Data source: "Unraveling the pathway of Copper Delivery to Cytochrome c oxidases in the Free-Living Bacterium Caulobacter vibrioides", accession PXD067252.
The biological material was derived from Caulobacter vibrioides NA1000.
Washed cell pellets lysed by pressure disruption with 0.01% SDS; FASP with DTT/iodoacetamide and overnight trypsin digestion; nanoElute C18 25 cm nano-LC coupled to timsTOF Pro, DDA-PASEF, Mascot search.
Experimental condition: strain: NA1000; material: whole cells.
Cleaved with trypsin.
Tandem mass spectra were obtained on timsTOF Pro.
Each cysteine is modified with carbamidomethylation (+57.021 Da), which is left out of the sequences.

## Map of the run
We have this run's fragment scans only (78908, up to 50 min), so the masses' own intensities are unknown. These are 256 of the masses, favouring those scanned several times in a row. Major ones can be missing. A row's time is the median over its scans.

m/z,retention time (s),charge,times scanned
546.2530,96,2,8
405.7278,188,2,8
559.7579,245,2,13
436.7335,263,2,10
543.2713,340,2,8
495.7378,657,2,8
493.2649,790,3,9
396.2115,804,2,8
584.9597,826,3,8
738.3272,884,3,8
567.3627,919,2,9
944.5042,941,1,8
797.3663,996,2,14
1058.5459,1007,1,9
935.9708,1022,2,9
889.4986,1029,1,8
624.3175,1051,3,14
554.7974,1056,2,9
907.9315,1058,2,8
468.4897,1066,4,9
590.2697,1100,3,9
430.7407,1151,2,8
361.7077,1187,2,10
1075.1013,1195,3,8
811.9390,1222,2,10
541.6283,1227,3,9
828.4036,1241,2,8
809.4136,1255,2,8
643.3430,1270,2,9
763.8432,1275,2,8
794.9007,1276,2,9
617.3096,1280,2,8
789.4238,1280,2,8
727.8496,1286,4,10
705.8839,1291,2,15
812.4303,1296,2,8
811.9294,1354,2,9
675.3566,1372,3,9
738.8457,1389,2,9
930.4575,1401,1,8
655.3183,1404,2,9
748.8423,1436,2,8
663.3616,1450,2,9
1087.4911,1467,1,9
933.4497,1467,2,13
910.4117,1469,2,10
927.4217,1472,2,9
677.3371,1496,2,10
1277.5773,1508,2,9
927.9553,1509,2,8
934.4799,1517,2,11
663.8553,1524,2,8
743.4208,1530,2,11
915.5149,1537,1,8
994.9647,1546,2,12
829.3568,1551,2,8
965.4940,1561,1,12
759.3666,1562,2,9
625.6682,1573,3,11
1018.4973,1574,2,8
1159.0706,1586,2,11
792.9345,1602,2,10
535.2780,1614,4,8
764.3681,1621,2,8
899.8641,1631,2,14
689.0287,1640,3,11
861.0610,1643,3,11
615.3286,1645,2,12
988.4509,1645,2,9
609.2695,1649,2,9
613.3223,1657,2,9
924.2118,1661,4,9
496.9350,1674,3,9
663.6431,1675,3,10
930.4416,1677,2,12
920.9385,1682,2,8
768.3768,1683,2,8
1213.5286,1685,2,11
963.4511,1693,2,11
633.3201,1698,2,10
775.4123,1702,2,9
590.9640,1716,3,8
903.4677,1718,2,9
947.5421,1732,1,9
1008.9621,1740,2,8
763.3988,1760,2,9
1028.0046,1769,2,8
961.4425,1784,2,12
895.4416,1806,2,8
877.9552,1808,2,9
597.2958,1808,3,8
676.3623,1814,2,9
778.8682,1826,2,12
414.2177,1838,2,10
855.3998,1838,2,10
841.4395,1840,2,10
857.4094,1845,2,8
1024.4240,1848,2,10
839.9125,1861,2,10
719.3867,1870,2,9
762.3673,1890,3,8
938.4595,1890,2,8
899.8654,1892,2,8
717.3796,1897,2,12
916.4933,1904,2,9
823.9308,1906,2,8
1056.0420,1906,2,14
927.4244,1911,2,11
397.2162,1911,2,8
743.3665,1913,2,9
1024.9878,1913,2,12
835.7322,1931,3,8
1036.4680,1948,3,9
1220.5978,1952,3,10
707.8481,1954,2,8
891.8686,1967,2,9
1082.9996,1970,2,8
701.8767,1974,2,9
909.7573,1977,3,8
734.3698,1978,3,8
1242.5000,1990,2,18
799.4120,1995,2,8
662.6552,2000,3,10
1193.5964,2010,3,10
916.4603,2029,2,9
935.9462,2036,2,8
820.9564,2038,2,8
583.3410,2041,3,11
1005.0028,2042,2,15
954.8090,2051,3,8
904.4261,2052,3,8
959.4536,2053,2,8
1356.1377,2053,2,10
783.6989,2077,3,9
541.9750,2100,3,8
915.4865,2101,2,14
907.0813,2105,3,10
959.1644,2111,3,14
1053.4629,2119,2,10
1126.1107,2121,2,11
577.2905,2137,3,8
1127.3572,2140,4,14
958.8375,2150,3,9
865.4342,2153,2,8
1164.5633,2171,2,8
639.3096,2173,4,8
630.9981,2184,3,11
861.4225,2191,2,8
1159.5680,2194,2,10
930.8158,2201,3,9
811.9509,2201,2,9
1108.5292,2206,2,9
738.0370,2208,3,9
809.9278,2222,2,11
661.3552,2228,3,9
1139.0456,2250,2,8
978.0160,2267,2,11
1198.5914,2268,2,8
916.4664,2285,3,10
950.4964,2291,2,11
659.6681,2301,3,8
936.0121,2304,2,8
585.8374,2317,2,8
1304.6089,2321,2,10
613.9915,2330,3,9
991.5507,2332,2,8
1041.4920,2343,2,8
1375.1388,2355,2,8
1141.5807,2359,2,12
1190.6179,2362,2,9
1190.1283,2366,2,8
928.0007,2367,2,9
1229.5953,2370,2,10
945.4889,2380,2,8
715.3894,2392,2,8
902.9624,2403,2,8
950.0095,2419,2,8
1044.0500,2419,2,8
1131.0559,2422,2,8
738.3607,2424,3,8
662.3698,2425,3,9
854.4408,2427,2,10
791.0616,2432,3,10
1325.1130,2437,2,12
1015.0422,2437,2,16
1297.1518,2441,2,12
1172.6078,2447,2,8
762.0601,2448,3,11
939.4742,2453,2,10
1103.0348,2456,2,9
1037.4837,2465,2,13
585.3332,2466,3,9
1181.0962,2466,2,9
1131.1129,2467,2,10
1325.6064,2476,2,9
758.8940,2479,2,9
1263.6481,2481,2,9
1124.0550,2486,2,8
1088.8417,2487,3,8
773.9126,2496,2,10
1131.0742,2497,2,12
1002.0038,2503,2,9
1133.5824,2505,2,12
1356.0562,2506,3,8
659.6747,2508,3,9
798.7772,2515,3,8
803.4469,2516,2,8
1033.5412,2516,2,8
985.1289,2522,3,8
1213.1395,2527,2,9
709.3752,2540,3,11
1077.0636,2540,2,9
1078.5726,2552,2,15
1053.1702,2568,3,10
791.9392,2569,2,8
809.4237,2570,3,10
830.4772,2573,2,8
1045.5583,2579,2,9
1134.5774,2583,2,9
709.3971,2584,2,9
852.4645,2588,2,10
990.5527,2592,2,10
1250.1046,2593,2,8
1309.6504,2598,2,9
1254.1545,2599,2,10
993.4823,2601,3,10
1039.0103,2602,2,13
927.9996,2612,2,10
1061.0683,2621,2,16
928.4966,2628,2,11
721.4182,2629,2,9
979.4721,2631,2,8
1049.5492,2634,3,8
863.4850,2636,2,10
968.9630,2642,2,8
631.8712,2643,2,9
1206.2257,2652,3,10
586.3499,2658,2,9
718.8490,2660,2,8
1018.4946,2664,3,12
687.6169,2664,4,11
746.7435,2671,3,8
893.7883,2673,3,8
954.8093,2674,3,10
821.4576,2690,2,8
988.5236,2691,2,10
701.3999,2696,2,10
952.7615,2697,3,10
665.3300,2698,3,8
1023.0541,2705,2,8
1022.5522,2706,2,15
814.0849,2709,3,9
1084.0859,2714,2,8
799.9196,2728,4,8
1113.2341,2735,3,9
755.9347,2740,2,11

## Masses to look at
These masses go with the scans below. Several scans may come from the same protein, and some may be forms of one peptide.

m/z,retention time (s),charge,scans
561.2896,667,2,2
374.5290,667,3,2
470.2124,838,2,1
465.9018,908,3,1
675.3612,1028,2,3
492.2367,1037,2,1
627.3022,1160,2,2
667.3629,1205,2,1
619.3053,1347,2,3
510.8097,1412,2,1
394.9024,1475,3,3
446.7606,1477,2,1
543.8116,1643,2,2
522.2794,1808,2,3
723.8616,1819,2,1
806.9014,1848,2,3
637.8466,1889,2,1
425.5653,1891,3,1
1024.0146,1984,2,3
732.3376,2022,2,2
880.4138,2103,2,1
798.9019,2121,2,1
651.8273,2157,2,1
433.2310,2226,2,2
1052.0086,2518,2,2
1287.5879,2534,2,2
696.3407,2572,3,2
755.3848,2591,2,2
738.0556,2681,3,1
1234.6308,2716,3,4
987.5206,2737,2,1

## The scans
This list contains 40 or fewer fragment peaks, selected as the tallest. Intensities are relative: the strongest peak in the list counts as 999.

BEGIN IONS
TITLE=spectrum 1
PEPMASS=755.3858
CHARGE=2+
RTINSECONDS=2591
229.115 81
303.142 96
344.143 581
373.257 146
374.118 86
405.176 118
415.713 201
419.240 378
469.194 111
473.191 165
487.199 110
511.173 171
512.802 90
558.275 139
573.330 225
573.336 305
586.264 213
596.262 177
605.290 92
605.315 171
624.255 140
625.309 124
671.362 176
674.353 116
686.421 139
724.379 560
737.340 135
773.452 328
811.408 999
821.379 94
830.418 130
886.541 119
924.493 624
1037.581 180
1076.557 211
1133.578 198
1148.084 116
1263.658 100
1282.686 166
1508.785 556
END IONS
Ion assignments: b2 = 229.12, b3 = 344.14, int EDE = 374.12, y3 = 419.24, b4 = 473.19, int EDEL = 487.20, a5 = 558.28, b5 = 586.26, y6 = 724.38, y7 = 811.41, y8 = 924.49, y9 = 1037.58, y11-H2O = 1263.66
Matches:
1. VEDELLSGTFPFR 0.99
Protein: Argininosuccinate lyase (argH, Q9A683)

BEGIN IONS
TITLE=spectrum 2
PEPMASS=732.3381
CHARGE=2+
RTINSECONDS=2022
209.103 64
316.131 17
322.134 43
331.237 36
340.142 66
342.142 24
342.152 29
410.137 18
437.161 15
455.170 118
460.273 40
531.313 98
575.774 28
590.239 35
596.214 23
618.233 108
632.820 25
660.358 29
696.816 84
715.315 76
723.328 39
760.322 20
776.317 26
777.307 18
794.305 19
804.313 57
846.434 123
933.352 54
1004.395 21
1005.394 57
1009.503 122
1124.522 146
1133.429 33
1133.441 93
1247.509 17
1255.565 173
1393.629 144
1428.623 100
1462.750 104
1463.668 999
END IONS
Ion assignments: b2 = 209.10, int WE = 316.13, b3-H2O = 322.13, y3 = 331.24, b3 = 340.14, int MDY = 410.14, b4-H2O = 437.16, b4 = 455.17, y4 = 460.27, y5 = 531.31, a5 = 590.24, int MDYW = 596.21, b5 = 618.23, y6 = 660.36, y11^2+ = 696.82, precursor-H2O^2+ = 723.33, a6 = 776.32, b6 = 804.31, y7 = 846.43, b7 = 933.35, b8 = 1004.40, y8 = 1009.50, y9 = 1124.52, b9 = 1133.44, y10 = 1255.57, precursor = 1463.67
Matches:
1. AHMDYWEAELAK 0.99
Protein: glutathione transferase (CCNA_02936, A0A0H3CAC6)

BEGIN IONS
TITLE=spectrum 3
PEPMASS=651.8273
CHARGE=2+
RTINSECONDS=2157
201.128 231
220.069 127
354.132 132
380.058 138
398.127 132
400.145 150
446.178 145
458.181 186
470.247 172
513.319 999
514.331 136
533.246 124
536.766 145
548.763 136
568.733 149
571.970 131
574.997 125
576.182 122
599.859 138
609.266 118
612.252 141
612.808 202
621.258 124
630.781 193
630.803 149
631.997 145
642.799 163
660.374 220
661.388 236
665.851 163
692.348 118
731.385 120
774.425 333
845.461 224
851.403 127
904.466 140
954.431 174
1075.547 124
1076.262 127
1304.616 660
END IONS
Ion assignments: b4 = 458.18, y4 = 513.32, y5 = 660.37, y6 = 774.43, y7 = 845.46
Matches:
1. DLNDANFPQLR 0.90
Protein: Lactate 2-monooxygenase (CCNA_01462, A0A0H3C9F1)

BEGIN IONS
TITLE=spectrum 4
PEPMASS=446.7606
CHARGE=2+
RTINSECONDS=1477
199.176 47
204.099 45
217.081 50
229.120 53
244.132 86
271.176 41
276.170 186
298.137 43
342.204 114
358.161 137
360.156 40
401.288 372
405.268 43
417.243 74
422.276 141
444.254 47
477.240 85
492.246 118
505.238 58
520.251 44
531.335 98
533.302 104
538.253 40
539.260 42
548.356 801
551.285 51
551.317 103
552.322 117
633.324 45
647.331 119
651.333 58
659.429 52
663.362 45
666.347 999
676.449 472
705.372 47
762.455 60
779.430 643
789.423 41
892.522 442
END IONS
Ion assignments: b3 = 342.20, int LDE = 358.16, y3 = 422.28, y4-H2O = 533.30, y4 = 551.32, y5 = 666.35, y6 = 779.43
Matches:
1. LLDEFKK 0.98
Protein: NYN domain protein (CCNA_01619, A0A0H3C8E5)

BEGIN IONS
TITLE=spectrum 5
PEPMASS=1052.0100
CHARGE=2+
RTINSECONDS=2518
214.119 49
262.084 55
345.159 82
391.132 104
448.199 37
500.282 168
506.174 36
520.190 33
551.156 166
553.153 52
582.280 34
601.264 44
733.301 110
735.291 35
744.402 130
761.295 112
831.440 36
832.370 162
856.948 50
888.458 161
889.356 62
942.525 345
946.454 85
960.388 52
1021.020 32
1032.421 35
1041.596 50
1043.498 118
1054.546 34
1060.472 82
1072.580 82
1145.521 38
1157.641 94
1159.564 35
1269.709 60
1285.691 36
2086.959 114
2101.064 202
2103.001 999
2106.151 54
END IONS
Ion assignments: b2 = 262.08, b3 = 391.13, y4 = 500.28, b4 = 551.16, y6 = 744.40, b6 = 761.30, y7 = 831.44, y17^2+ = 856.95, y8 = 888.46, b8 = 889.36, b9 = 960.39, precursor-NH3^2+ = 1043.50, y10 = 1072.58, y13 = 1285.69, precursor = 2103.00
Matches:
1. M[Oxidation]NECPLGAAALAGSPFPIDR 0.99
Protein: Argininosuccinate lyase (argH, Q9A683)
Likely co-fragmented peptide: VNMMEQVLDVPQQEVITK (2+, m/z 1051.04): b2 = 214.12, b3 = 345.16, b6 = 733.30, b7 = 832.37, y8 = 942.53, y9 = 1041.60, y11 = 1269.71

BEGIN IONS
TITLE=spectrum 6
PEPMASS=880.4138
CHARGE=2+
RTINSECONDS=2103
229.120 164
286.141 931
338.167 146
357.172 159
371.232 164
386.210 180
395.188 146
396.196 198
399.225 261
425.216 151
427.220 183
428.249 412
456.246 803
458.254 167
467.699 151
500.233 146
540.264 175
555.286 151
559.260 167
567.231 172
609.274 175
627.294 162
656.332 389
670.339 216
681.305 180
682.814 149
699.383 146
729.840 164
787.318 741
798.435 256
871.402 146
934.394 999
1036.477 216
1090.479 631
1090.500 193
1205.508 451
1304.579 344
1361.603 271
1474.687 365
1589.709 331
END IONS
Ion assignments: int DL = 229.12, b3 = 286.14, a4 = 371.23, b4 = 399.23, a5 = 428.25, b5 = 456.25, y8^2+ = 467.70, y5 = 540.26, y6 = 627.29, b7 = 670.34, y13^2+ = 681.31, y7 = 787.32, precursor-H2O^2+ = 871.40, y8 = 934.39, y10 = 1090.48, y11 = 1205.51, y12 = 1304.58, y13 = 1361.60, y14 = 1474.69, y15 = 1589.71
Matches:
1. AVDLGVDGVFCSNHGGR 0.99
Protein: Lactate 2-monooxygenase (CCNA_01462, A0A0H3C9F1)

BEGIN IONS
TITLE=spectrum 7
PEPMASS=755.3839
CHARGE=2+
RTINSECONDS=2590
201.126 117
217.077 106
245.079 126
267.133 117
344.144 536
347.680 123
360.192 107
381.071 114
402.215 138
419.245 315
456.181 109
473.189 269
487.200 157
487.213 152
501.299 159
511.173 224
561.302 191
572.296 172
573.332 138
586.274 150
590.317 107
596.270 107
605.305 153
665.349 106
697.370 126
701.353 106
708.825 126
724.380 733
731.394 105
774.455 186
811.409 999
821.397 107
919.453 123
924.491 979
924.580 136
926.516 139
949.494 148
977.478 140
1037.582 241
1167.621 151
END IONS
The same precursor as scan 1 and at about the same time. Shared peaks include scan 1's b3, b4, b5, y3, y6, y7, y8 and y9.
Ion assignments: a2 = 201.13, int ED = 245.08, b3 = 344.14, y3-NH3 = 402.22, y3 = 419.25, b4 = 473.19, b5 = 586.27, y6 = 724.38, y7 = 811.41, y8 = 924.49, y9 = 1037.58
Matches:
1. VEDELLSGTFPFR 0.99
Protein: Argininosuccinate lyase (argH, Q9A683)

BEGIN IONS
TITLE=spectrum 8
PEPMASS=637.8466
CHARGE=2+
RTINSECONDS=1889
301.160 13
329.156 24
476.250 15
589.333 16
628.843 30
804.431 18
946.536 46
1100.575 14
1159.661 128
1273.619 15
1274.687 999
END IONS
Ion assignments: a3 = 301.16, b3 = 329.16, y4 = 476.25, y5 = 589.33, precursor-H2O^2+ = 628.84, y8 = 946.54, b10 = 1100.58, y10 = 1159.66, precursor = 1274.69
Matches:
1. DGRPFLITAER 0.99
Protein: LPS export ABC transporter periplasmic protein LptC (CCNA_01226, A0A0H3C7M2)

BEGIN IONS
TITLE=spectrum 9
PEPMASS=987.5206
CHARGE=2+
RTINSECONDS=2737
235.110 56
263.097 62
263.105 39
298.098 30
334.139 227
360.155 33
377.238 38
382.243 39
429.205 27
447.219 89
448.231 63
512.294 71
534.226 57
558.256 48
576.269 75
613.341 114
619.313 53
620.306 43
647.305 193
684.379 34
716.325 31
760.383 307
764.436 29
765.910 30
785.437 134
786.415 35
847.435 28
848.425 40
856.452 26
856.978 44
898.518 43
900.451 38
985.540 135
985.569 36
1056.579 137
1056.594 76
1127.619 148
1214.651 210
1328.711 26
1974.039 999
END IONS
Ion assignments: a2 = 235.11, b2 = 263.11, b3 = 334.14, b4-H2O = 429.21, b4 = 447.22, y4 = 512.29, b5-H2O = 558.26, b5 = 576.27, y5 = 613.34, a6 = 619.31, b6 = 647.31, y6 = 684.38, b7 = 760.38, y7 = 785.44, b8 = 847.44, y8 = 898.52, b18^2+ = 900.45, y9 = 985.54, y10 = 1056.58, y11 = 1127.62, y12 = 1214.65, precursor = 1974.04
Matches:
1. DFALEALSAASITATHLSR 0.99
Protein: Argininosuccinate lyase (argH, Q9A683)

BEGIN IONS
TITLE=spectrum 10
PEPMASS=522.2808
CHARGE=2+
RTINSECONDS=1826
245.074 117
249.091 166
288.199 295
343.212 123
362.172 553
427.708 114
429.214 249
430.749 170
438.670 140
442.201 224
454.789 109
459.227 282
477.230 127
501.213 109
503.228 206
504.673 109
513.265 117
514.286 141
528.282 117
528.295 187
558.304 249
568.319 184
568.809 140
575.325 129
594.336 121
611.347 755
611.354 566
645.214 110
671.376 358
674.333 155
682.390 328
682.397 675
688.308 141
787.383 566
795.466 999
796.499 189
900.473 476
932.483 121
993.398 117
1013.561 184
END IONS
Ion assignments: b2 = 249.09, y2 = 288.20, b3 = 362.17, int M[Oxidation]LAP = 429.21, y5-NH3 = 594.34, y5 = 611.35, y6 = 682.39, y7 = 795.47
Matches:
1. TM[Oxidation]LAPPELR 0.99
Protein: glutathione transferase (CCNA_02936, A0A0H3CAC6)

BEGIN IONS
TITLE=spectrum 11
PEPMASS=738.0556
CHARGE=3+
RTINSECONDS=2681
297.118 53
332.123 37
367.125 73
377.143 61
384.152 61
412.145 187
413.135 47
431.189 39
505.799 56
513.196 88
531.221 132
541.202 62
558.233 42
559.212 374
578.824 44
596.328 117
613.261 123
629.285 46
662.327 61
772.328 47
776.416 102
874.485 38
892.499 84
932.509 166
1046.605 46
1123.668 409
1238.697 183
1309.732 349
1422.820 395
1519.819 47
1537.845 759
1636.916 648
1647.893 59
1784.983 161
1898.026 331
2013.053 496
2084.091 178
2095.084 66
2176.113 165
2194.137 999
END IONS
Ion assignments: b3-H2O = 297.12, int DNF = 377.14, b4-NH3 = 412.15, y9^2+ = 505.80, b5-H2O = 558.23, b5-NH3 = 559.21, y5-NH3 = 596.33, b7-H2O = 772.33, y16^2+ = 892.50, y10 = 1123.67, y11 = 1238.70, y12 = 1309.73, y13 = 1422.82, y14 = 1537.85, y15 = 1636.92, y17 = 1898.03, y18 = 2013.05, y19 = 2084.09
Matches:
1. QADNFVDLADLGNIIGRPQR 0.99
Protein: NYN domain protein (CCNA_01619, A0A0H3C8E5)

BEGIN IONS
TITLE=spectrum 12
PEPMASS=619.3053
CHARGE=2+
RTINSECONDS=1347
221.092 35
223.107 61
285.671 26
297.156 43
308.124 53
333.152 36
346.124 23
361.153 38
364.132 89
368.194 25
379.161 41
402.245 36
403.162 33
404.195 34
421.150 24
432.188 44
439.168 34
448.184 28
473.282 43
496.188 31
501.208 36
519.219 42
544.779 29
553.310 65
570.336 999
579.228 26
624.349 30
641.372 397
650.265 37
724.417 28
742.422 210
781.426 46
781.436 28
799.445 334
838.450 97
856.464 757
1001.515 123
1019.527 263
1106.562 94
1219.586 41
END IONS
Ion assignments: int YG = 221.09, int PAQ = 297.16, int SYG = 308.12, b3-H2O = 364.13, int APAQ = 368.19, int YGGT = 379.16, y3 = 402.25, b4-H2O = 421.15, b4 = 439.17, y4 = 473.28, b5 = 496.19, y11-H2O^2+ = 544.78, y5-NH3 = 553.31, y5 = 570.34, b6-H2O = 579.23, y6-NH3 = 624.35, y6 = 641.37, b7-H2O = 650.27, y7-H2O = 724.42, y7 = 742.42, y8-H2O = 781.44, y8 = 799.45, y9-H2O = 838.45, y9 = 856.46, y10-H2O = 1001.52, y10 = 1019.53, y11 = 1106.56
Matches:
1. MSYGGTAPAQVR 0.99
Protein: Argininosuccinate lyase (argH, Q9A683)

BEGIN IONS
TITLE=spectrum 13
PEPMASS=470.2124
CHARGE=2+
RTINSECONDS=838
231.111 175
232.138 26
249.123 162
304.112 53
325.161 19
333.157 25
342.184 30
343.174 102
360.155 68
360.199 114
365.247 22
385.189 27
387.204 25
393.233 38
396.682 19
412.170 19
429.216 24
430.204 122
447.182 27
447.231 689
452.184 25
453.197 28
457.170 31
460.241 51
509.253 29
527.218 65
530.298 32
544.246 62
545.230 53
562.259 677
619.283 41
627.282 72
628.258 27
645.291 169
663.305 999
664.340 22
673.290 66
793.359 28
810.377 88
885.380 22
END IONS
Ion assignments: y2 = 232.14, a2 = 249.12, int TDS = 304.11, y3-NH3 = 343.17, b3-H2O = 360.16, y3 = 360.20, y7-H2O^2+ = 396.68, y4-H2O = 429.22, y4-NH3 = 430.20, y4 = 447.23, y5-H2O = 544.25, y5-NH3 = 545.23, y5 = 562.26, y6-H2O = 645.29, y6 = 663.31, y7 = 810.38
Matches:
1. EFTDSQGR 0.99
Protein: NYN domain protein (CCNA_01619, A0A0H3C8E5)

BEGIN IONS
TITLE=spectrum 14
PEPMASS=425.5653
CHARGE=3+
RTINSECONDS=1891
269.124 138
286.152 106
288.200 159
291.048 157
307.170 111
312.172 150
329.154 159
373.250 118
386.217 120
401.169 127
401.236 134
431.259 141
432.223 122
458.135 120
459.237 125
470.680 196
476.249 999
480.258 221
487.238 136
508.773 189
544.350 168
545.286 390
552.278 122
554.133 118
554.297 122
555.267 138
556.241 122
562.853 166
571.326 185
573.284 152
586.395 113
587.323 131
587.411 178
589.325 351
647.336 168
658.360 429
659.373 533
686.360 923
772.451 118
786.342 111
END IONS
The same neutral mass as scan 8, in a different charge state and at about the same time. Shared peaks include that scan's b3, y4 and y5.
Ion assignments: y2-H2O = 286.15, b3 = 329.15, y4 = 476.25, b5-H2O = 555.27, b5-NH3 = 556.24, y5-H2O = 571.33, b5 = 573.28, y5 = 589.33, a6 = 658.36, b6 = 686.36
Matches:
1. DGRPFLITAER 0.90
Protein: LPS export ABC transporter periplasmic protein LptC (CCNA_01226, A0A0H3C7M2)

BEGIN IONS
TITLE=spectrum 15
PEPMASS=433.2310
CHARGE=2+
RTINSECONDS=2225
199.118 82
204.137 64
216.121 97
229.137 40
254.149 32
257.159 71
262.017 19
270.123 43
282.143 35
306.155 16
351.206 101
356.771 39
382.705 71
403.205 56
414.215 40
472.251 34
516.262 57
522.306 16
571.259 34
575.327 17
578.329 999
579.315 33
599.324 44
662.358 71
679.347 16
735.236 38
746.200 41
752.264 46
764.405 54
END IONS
Ion assignments: y2 = 204.14, b2-H2O = 270.12, y3 = 351.21, y7^2+ = 382.71, int WGGL = 414.22, y6 = 578.33, y7 = 764.41
Matches:
1. TWGGLFGK 0.98
Protein: Lactate 2-monooxygenase (CCNA_01462, A0A0H3C9F1)

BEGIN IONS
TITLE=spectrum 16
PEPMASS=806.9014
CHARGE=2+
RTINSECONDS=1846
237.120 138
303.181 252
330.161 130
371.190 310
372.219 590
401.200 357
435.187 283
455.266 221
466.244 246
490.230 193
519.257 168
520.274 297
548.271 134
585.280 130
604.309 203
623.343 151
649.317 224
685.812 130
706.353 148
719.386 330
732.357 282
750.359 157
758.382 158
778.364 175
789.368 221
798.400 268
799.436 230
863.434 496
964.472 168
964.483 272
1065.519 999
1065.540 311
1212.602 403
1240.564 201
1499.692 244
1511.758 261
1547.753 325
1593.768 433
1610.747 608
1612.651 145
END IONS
Ion assignments: b3 = 330.16, y3 = 372.22, b4 = 401.20, int TDAF = 435.19, y4 = 519.26, a5 = 520.27, b5 = 548.27, b6 = 649.32, y6 = 719.39, b7-H2O = 732.36, b7 = 750.36, b8-H2O = 789.37, precursor-NH3^2+ = 798.40, y8 = 863.43, y9 = 964.47, y10 = 1065.52, y11 = 1212.60, y14 = 1499.69
Matches:
1. LTDAFTTGSSIM[Oxidation]PQK 0.99
Protein: Argininosuccinate lyase (argH, Q9A683)

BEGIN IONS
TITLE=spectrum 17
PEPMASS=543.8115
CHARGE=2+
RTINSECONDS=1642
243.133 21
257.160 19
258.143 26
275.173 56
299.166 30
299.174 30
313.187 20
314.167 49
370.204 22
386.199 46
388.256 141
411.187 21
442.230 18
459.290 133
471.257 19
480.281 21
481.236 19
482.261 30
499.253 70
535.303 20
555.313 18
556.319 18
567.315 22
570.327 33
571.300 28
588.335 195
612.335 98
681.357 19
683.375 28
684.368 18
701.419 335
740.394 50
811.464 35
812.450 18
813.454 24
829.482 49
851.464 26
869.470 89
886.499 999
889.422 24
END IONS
Ion assignments: int LE = 243.13, y2-H2O = 257.16, b3 = 258.14, y2 = 275.17, int GQL = 299.17, int ALQ = 313.19, b4 = 386.20, y3 = 388.26, int QLEA = 442.23, y4 = 459.29, b5-NH3 = 482.26, precursor-NH3^2+ = 535.30, y5-H2O = 570.33, y5-NH3 = 571.30, y5 = 588.34, b7-H2O = 681.36, y6 = 701.42, y7-H2O = 811.46, b8 = 812.45, y7 = 829.48, y8-NH3 = 869.47, y8 = 886.50
Matches:
1. TVGQLEALQK 0.99
Protein: Argininosuccinate lyase (argH, Q9A683)

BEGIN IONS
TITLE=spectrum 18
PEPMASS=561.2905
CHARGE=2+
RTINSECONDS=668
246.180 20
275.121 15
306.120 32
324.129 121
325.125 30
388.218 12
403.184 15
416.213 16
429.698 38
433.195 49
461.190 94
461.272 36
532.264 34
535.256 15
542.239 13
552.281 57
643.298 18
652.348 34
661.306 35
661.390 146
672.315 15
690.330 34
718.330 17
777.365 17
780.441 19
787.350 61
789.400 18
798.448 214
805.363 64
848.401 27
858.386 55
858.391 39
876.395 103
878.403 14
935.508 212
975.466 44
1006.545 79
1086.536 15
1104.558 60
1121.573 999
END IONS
Ion assignments: y2 = 246.18, b3-H2O = 306.12, b3 = 324.13, b8^2+ = 403.18, b9-H2O^2+ = 429.70, a4 = 433.20, b4 = 461.19, y5 = 461.27, precursor-H2O^2+ = 552.28, b6-H2O = 643.30, b6 = 661.31, y7 = 661.39, a7 = 690.33, b7 = 718.33, a8 = 777.37, y8-H2O = 780.44, b8-H2O = 787.35, y8 = 798.45, b8 = 805.36, a9 = 848.40, b9-H2O = 858.39, b9 = 876.40, y9 = 935.51, b10 = 975.47, y10 = 1006.55, precursor = 1121.57
Matches:
1. DAHHVTGSAVK 0.99
Protein: Argininosuccinate lyase (argH, Q9A683)

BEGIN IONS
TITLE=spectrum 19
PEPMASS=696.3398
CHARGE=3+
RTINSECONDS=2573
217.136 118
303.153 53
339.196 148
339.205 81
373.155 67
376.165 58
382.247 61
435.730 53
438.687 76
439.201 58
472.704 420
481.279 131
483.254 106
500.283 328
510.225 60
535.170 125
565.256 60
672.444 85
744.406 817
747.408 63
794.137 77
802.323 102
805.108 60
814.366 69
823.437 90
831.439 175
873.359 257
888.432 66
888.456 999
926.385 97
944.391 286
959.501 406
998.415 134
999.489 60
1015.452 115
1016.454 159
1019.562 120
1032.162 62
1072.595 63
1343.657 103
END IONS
Compared with scan 5, this peptide measures about 16.01 Da lighter. The peaks in common include that scan's y4, y6, y7, y8 and y10. Moved by the same mass: scan 5's b8 to 873.36, b9 to 944.39.
Ion assignments: int PLGA = 339.21, y8-H2O^2+ = 435.73, int PLGAAA = 481.28, y4-NH3 = 483.25, y4 = 500.28, b4 = 535.17, y6 = 744.41, b7 = 802.32, y7 = 831.44, b8 = 873.36, y8 = 888.46, b9-H2O = 926.39, b9 = 944.39, y9 = 959.50, b10-NH3 = 998.42, b10 = 1015.45, y10 = 1072.60
Matches:
1. MNECPLGAAALAGSPFPIDR 0.99
Protein: Argininosuccinate lyase (argH, Q9A683)

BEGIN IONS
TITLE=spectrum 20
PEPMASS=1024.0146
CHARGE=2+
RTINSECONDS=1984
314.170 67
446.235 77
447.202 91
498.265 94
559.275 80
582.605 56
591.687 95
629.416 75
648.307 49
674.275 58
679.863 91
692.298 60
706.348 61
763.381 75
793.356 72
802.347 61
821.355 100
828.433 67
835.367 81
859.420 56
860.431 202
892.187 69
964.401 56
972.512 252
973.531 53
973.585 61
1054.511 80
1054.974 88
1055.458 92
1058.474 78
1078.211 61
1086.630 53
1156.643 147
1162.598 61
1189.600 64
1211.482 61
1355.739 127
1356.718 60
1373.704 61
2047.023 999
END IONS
Ion assignments: y4 = 446.24, b6-H2O = 674.28, b6 = 692.30, b8-H2O = 802.35, y8 = 859.42, y9 = 972.51, b11-NH3 = 1058.47, y11 = 1156.64, y14 = 1355.74, precursor = 2047.02
Matches:
1. M[Oxidation]LTQSDGAAAILPSQTAAER 0.90
Protein: LPS export ABC transporter periplasmic protein LptC (CCNA_01226, A0A0H3C7M2)

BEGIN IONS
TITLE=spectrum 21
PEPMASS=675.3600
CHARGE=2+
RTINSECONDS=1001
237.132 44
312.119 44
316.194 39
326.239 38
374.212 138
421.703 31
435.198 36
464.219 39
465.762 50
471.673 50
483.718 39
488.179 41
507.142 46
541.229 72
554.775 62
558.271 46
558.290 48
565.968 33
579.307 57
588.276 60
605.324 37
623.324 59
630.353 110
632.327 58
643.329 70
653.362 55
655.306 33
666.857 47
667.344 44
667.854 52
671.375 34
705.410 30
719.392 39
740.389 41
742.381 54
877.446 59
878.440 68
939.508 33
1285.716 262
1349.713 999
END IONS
Ion assignments: b3 = 374.21, b10-H2O^2+ = 579.31, precursor-NH3^2+ = 666.86, y6 = 740.39, y7 = 877.45, precursor = 1349.71
Matches:
1. M[Oxidation]IIVHHLNNSR 0.90
Protein: glutathione transferase (CCNA_02936, A0A0H3CAC6)

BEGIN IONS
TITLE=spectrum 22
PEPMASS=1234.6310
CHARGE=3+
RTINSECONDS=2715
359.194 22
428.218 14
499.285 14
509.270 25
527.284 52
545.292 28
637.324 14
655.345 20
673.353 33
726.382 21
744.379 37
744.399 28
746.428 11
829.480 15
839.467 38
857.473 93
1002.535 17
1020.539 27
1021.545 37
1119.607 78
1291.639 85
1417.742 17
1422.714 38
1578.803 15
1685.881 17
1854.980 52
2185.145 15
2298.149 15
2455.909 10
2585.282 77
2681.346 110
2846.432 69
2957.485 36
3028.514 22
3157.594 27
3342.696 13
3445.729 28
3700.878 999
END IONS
Ion assignments: no ion series assigned
Matches: no confident match
A peptide near this m/z would explain some peaks: GSITSVQAIYVPADDLTDPAPATSFAHLDATTVLSR (3+, m/z 1234.30): b4 = 359.19, b6 = 545.29, b7 = 673.35, b9 = 857.47, b10 = 1020.54, b11 = 1119.61, y13 = 1417.74, y18 = 1854.98, y26 = 2681.35, y28 = 2957.49, y29 = 3028.51, y32 = 3342.70

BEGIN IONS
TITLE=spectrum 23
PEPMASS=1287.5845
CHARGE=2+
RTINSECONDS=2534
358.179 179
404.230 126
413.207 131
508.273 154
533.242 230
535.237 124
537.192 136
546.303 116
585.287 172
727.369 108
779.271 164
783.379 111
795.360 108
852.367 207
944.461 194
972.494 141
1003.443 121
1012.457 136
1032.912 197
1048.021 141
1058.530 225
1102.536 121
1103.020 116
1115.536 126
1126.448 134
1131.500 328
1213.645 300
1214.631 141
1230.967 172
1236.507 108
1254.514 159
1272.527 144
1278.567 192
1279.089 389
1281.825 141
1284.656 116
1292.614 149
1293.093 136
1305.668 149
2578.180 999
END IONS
Ion assignments: y3 = 404.23, int SPDL = 413.21, b6 = 533.24, y6 = 795.36, y18-H2O^2+ = 1012.46, b11 = 1058.53, y10 = 1126.45, y11-H2O = 1236.51, y11 = 1254.51, precursor-H2O^2+ = 1278.57, precursor-NH3^2+ = 1279.09
Matches:
1. ATAAMSPDLLSYVQGGCGDEFTQR 0.90
Protein: Lactate 2-monooxygenase (CCNA_01462, A0A0H3C9F1)

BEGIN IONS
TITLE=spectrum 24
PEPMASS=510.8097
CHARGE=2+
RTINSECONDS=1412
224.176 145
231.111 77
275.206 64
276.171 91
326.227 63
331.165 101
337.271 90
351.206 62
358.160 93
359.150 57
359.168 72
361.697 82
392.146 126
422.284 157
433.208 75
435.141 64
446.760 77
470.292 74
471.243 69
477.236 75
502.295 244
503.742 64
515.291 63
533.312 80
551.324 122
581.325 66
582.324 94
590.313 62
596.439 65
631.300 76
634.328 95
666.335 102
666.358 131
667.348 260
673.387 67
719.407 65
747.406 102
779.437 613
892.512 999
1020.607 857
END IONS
Relative to scan 4, the neutral mass is about 128.10 Da heavier. Recurring here: scan 4's y3, y4, y5 and y6. Moved by the same mass: that scan's b3 to 470.29 (b4 here).
Ion assignments: b2-H2O = 224.18, y2 = 275.21, int FK = 276.17, int LDE = 358.16, int DEF = 392.15, y3 = 422.28, y7^2+ = 446.76, b4 = 470.29, int LLDE = 471.24, precursor-NH3^2+ = 502.30, y4-H2O = 533.31, y4 = 551.32, b5-H2O = 581.33, b5-NH3 = 582.32, y5 = 666.34, y6 = 779.44, y7 = 892.51, precursor = 1020.61
Matches:
1. KLLDEFKK 0.99
Protein: NYN domain protein (CCNA_01619, A0A0H3C8E5)

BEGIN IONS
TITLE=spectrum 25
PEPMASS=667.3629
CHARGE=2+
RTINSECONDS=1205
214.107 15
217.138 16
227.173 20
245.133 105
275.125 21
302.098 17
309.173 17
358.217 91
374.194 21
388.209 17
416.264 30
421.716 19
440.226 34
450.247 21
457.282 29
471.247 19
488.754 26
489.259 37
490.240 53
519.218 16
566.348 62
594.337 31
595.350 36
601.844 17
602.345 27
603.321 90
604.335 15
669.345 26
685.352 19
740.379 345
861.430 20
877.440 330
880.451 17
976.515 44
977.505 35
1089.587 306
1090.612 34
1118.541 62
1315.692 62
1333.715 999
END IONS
Compared with scan 21, the neutral mass is about 15.99 Da lighter. The peaks in common include that scan's y6 and y7. Moved by the same mass: that scan's b3 to 358.22.
Ion assignments: a2 = 217.14, b2 = 245.13, int HH = 275.13, b3 = 358.22, int VHH = 374.19, int HHL = 388.21, b4 = 457.28, b8-NH3^2+ = 471.25, y8^2+ = 488.75, y4 = 490.24, a5 = 566.35, b5 = 594.34, y10^2+ = 601.84, y5 = 603.32, y6 = 740.38, y7 = 877.44, y8 = 976.52, y9 = 1089.59, precursor = 1333.72
Matches:
1. MIIVHHLNNSR 0.99
Protein: glutathione transferase (CCNA_02936, A0A0H3CAC6)

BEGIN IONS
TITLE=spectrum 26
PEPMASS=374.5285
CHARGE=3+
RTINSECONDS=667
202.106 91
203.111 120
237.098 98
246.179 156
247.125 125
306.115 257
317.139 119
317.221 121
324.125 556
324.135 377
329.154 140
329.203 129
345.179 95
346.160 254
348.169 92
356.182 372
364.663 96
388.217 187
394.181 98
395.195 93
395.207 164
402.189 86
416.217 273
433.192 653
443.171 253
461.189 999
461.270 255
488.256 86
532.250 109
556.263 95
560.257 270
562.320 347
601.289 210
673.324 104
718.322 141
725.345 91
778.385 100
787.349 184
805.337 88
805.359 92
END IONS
The same neutral mass as scan 18, at another charge and at about the same time. Shared peaks include scan 18's b3, b4, b7, b8, y2 and y5.
Ion assignments: y2 = 246.18, b3-H2O = 306.12, y3 = 317.22, b3 = 324.14, int VTGS = 345.18, int AHH = 346.16, b8-H2O^2+ = 394.18, int HVTG = 395.21, a4 = 433.19, b4-H2O = 443.17, b4 = 461.19, y5 = 461.27, b5 = 560.26, y6 = 562.32, b7 = 718.32, b8-H2O = 787.35, b8 = 805.36
Matches:
1. DAHHVTGSAVK 0.99
Protein: Argininosuccinate lyase (argH, Q9A683)

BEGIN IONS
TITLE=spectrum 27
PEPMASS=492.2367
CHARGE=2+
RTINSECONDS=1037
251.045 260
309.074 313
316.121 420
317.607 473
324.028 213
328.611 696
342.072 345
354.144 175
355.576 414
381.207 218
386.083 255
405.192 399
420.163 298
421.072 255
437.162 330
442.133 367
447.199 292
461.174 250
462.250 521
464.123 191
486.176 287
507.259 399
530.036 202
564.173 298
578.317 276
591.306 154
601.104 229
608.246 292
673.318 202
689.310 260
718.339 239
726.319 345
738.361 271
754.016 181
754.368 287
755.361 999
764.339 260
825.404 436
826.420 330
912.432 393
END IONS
Ion assignments: y4 = 462.25, y5 = 591.31, y6 = 754.37, y7 = 825.40, y8 = 912.43
Matches:
1. ASAYEVTDK 0.90
Protein: LPS export ABC transporter periplasmic protein LptC (CCNA_01226, A0A0H3C7M2)

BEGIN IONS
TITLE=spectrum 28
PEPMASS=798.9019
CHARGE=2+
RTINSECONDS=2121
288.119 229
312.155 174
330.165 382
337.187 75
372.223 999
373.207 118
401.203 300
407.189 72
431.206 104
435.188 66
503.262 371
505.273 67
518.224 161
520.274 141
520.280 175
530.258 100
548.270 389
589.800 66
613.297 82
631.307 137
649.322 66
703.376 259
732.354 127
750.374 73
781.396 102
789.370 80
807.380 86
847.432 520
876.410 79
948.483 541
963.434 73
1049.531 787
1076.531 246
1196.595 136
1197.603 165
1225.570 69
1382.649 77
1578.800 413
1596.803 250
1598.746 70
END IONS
Against scan 16, the neutral mass is about 16.00 Da lighter. The peaks in common include that scan's b3, b4, b5, b6, b7 and y3. Shifted by that mass: that scan's y4 to 503.26, y6 to 703.38, y8 to 847.43, y9 to 948.48, y10 to 1049.53.
Ion assignments: int TDA = 288.12, b3-H2O = 312.16, b3 = 330.17, y3 = 372.22, a4 = 373.21, b4 = 401.20, int FTTG = 407.19, int TDAF = 435.19, y4 = 503.26, a5 = 520.27, b5-H2O = 530.26, b5 = 548.27, y11-H2O^2+ = 589.80, b6-H2O = 631.31, b6 = 649.32, y6 = 703.38, b7-H2O = 732.35, b7 = 750.37, b8-H2O = 789.37, b8 = 807.38, y8 = 847.43, b9-H2O = 876.41, y9 = 948.48, b10-H2O = 963.43, y10 = 1049.53, b11-H2O = 1076.53, y11 = 1196.60, y11 M+1 = 1197.60, b12 = 1225.57, y13 = 1382.65
Matches:
1. LTDAFTTGSSIMPQK 0.99
Protein: Argininosuccinate lyase (argH, Q9A683)

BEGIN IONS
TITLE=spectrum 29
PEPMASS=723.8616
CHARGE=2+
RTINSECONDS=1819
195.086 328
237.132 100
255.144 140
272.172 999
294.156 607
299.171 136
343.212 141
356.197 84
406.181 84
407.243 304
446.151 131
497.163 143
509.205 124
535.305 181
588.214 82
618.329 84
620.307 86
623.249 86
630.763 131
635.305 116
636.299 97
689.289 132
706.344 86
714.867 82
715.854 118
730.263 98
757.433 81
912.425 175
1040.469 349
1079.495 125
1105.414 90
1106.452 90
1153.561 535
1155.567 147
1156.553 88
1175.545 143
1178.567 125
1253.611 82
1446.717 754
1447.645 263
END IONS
Ion assignments: b2 = 195.09, int HV = 237.13, y2-NH3 = 255.14, y2 = 272.17, b3 = 294.16, b4 = 407.24, b5 = 535.31, y5 = 635.31, precursor-H2O^2+ = 714.87, y7 = 912.43, y8 = 1040.47, y9 = 1153.56, b10 = 1175.55, precursor = 1446.72
Matches:
1. GHVLQNYFTDPR 0.99
Protein: Lactate 2-monooxygenase (CCNA_01462, A0A0H3C9F1)

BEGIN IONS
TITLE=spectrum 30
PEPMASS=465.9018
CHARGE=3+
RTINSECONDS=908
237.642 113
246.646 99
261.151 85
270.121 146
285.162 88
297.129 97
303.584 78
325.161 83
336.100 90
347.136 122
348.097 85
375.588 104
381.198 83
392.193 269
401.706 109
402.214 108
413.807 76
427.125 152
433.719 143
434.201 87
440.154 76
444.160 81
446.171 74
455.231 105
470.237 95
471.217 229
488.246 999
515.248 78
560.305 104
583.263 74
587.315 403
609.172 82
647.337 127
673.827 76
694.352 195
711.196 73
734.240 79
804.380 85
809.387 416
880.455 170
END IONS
Ion assignments: no ion series assigned
Matches: unidentified

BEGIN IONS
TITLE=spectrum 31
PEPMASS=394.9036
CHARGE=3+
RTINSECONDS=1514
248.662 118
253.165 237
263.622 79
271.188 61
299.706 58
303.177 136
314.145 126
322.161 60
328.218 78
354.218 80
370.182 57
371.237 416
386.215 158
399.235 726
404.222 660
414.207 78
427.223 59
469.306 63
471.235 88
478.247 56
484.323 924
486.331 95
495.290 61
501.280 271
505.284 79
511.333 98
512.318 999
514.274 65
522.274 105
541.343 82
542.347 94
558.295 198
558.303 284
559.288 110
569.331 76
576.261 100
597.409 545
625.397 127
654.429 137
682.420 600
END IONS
Ion assignments: b2-NH3 = 253.17, y3 = 303.18, a3 = 371.24, y4-H2O = 386.22, b3 = 399.24, y4 = 404.22, a4 = 484.32, b4-NH3 = 495.29, y5 = 501.28, b4 = 512.32, y6 = 558.30, a5 = 597.41, b5 = 625.40, a6 = 654.43, b6 = 682.42
Matches:
1. LRELIGPTAGR 0.99
Protein: Argininosuccinate lyase (argH, Q9A683)

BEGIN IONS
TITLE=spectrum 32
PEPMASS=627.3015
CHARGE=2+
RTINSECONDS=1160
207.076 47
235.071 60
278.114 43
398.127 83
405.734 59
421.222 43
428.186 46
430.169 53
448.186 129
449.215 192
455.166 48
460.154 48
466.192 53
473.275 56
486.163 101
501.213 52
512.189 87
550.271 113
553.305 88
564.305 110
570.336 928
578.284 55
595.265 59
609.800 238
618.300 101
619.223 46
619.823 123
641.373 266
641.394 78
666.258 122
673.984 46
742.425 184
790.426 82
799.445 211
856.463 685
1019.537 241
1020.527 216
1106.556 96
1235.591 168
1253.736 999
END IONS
Compared with scan 12, the neutral mass is about 15.99 Da heavier. Recurring here: that scan's y4, y5, y6, y7, y8, y9, y10 and y11. Shifted by that mass: that scan's b4 to 455.17, b5 to 512.19.
Ion assignments: b2 = 235.07, int YGG = 278.11, b5-CH4SO = 448.19, b4 = 455.17, y4 = 473.28, b5 = 512.19, y5-NH3 = 553.31, y5 = 570.34, precursor-H2O^2+ = 618.30, y6 = 641.37, b7-H2O = 666.26, y7 = 742.43, y8 = 799.45, y9 = 856.46, y10 = 1019.54, y11 = 1106.56
Matches:
1. M[Oxidation]SYGGTAPAQVR 0.99
Protein: Argininosuccinate lyase (argH, Q9A683)

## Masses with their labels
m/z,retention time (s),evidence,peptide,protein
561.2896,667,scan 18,DAHHVTGSAVK,argH
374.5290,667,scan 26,DAHHVTGSAVK,argH
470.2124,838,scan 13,EFTDSQGR,NYN domain protein (A0A0H3C8E5)
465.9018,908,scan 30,unlabelled,-
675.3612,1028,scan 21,M[Oxidation]IIVHHLNNSR,glutathione transferase (A0A0H3CAC6)
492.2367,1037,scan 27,ASAYEVTDK,LPS export ABC transporter periplasmic protein LptC (A0A0H3C7M2)
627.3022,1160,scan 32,M[Oxidation]SYGGTAPAQVR,argH
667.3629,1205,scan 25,MIIVHHLNNSR,glutathione transferase (A0A0H3CAC6)
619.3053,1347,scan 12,MSYGGTAPAQVR,argH
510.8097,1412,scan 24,KLLDEFKK,NYN domain protein (A0A0H3C8E5)
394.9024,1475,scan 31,LRELIGPTAGR,argH
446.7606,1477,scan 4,LLDEFKK,NYN domain protein (A0A0H3C8E5)
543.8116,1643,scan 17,TVGQLEALQK,argH
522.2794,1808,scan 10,TM[Oxidation]LAPPELR,glutathione transferase (A0A0H3CAC6)
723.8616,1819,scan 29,GHVLQNYFTDPR,Lactate 2-monooxygenase (A0A0H3C9F1)
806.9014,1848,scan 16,LTDAFTTGSSIM[Oxidation]PQK,argH
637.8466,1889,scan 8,DGRPFLITAER,LPS export ABC transporter periplasmic protein LptC (A0A0H3C7M2)
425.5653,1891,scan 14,DGRPFLITAER,LPS export ABC transporter periplasmic protein LptC (A0A0H3C7M2)
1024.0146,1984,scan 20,M[Oxidation]LTQSDGAAAILPSQTAAER,LPS export ABC transporter periplasmic protein LptC (A0A0H3C7M2)
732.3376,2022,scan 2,AHMDYWEAELAK,glutathione transferase (A0A0H3CAC6)
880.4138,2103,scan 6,AVDLGVDGVFCSNHGGR,Lactate 2-monooxygenase (A0A0H3C9F1)
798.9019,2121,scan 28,LTDAFTTGSSIMPQK,argH
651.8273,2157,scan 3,DLNDANFPQLR,Lactate 2-monooxygenase (A0A0H3C9F1)
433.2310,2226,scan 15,TWGGLFGK,Lactate 2-monooxygenase (A0A0H3C9F1)
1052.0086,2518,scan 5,M[Oxidation]NECPLGAAALAGSPFPIDR,argH
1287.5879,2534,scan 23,ATAAMSPDLLSYVQGGCGDEFTQR,Lactate 2-monooxygenase (A0A0H3C9F1)
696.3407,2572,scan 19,MNECPLGAAALAGSPFPIDR,argH
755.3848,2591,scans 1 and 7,VEDELLSGTFPFR,argH
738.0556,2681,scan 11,QADNFVDLADLGNIIGRPQR,NYN domain protein (A0A0H3C8E5)
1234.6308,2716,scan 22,unlabelled,-
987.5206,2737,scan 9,DFALEALSAASITATHLSR,argH

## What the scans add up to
- Scans 1, 5, 7, 9, 12, 16, 17, 18, 19, 26, 28, 31 and 32: 8 peptides of Argininosuccinate lyase (argH, Q9A683). These scans cover residues 63-75, 89-99, 125-134, 187-206, 230-248, 266-280, 381-391 and 433-444 of its 455 residues.
- Scans 2, 10, 21 and 25: 3 peptides of glutathione transferase (CCNA_02936, A0A0H3CAC6). These scans cover residues 1-11, 37-45 and 148-159 of its 220 residues.
- Scans 3, 6, 15, 23 and 29: 5 peptides of Lactate 2-monooxygenase (CCNA_01462, A0A0H3C9F1). These scans cover residues 34-57, 191-213, 232-239 and 271-287 of its 391 residues.
- Scans 4, 11, 13 and 24: 4 peptides of NYN domain protein (CCNA_01619, A0A0H3C8E5). These scans cover residues 33-40, 83-90 and 158-177 of its 198 residues.
- Scans 8, 14, 20 and 27: 3 peptides of LPS export ABC transporter periplasmic protein LptC (CCNA_01226, A0A0H3C7M2). These scans cover residues 1-20, 83-93 and 184-192 of its 210 residues.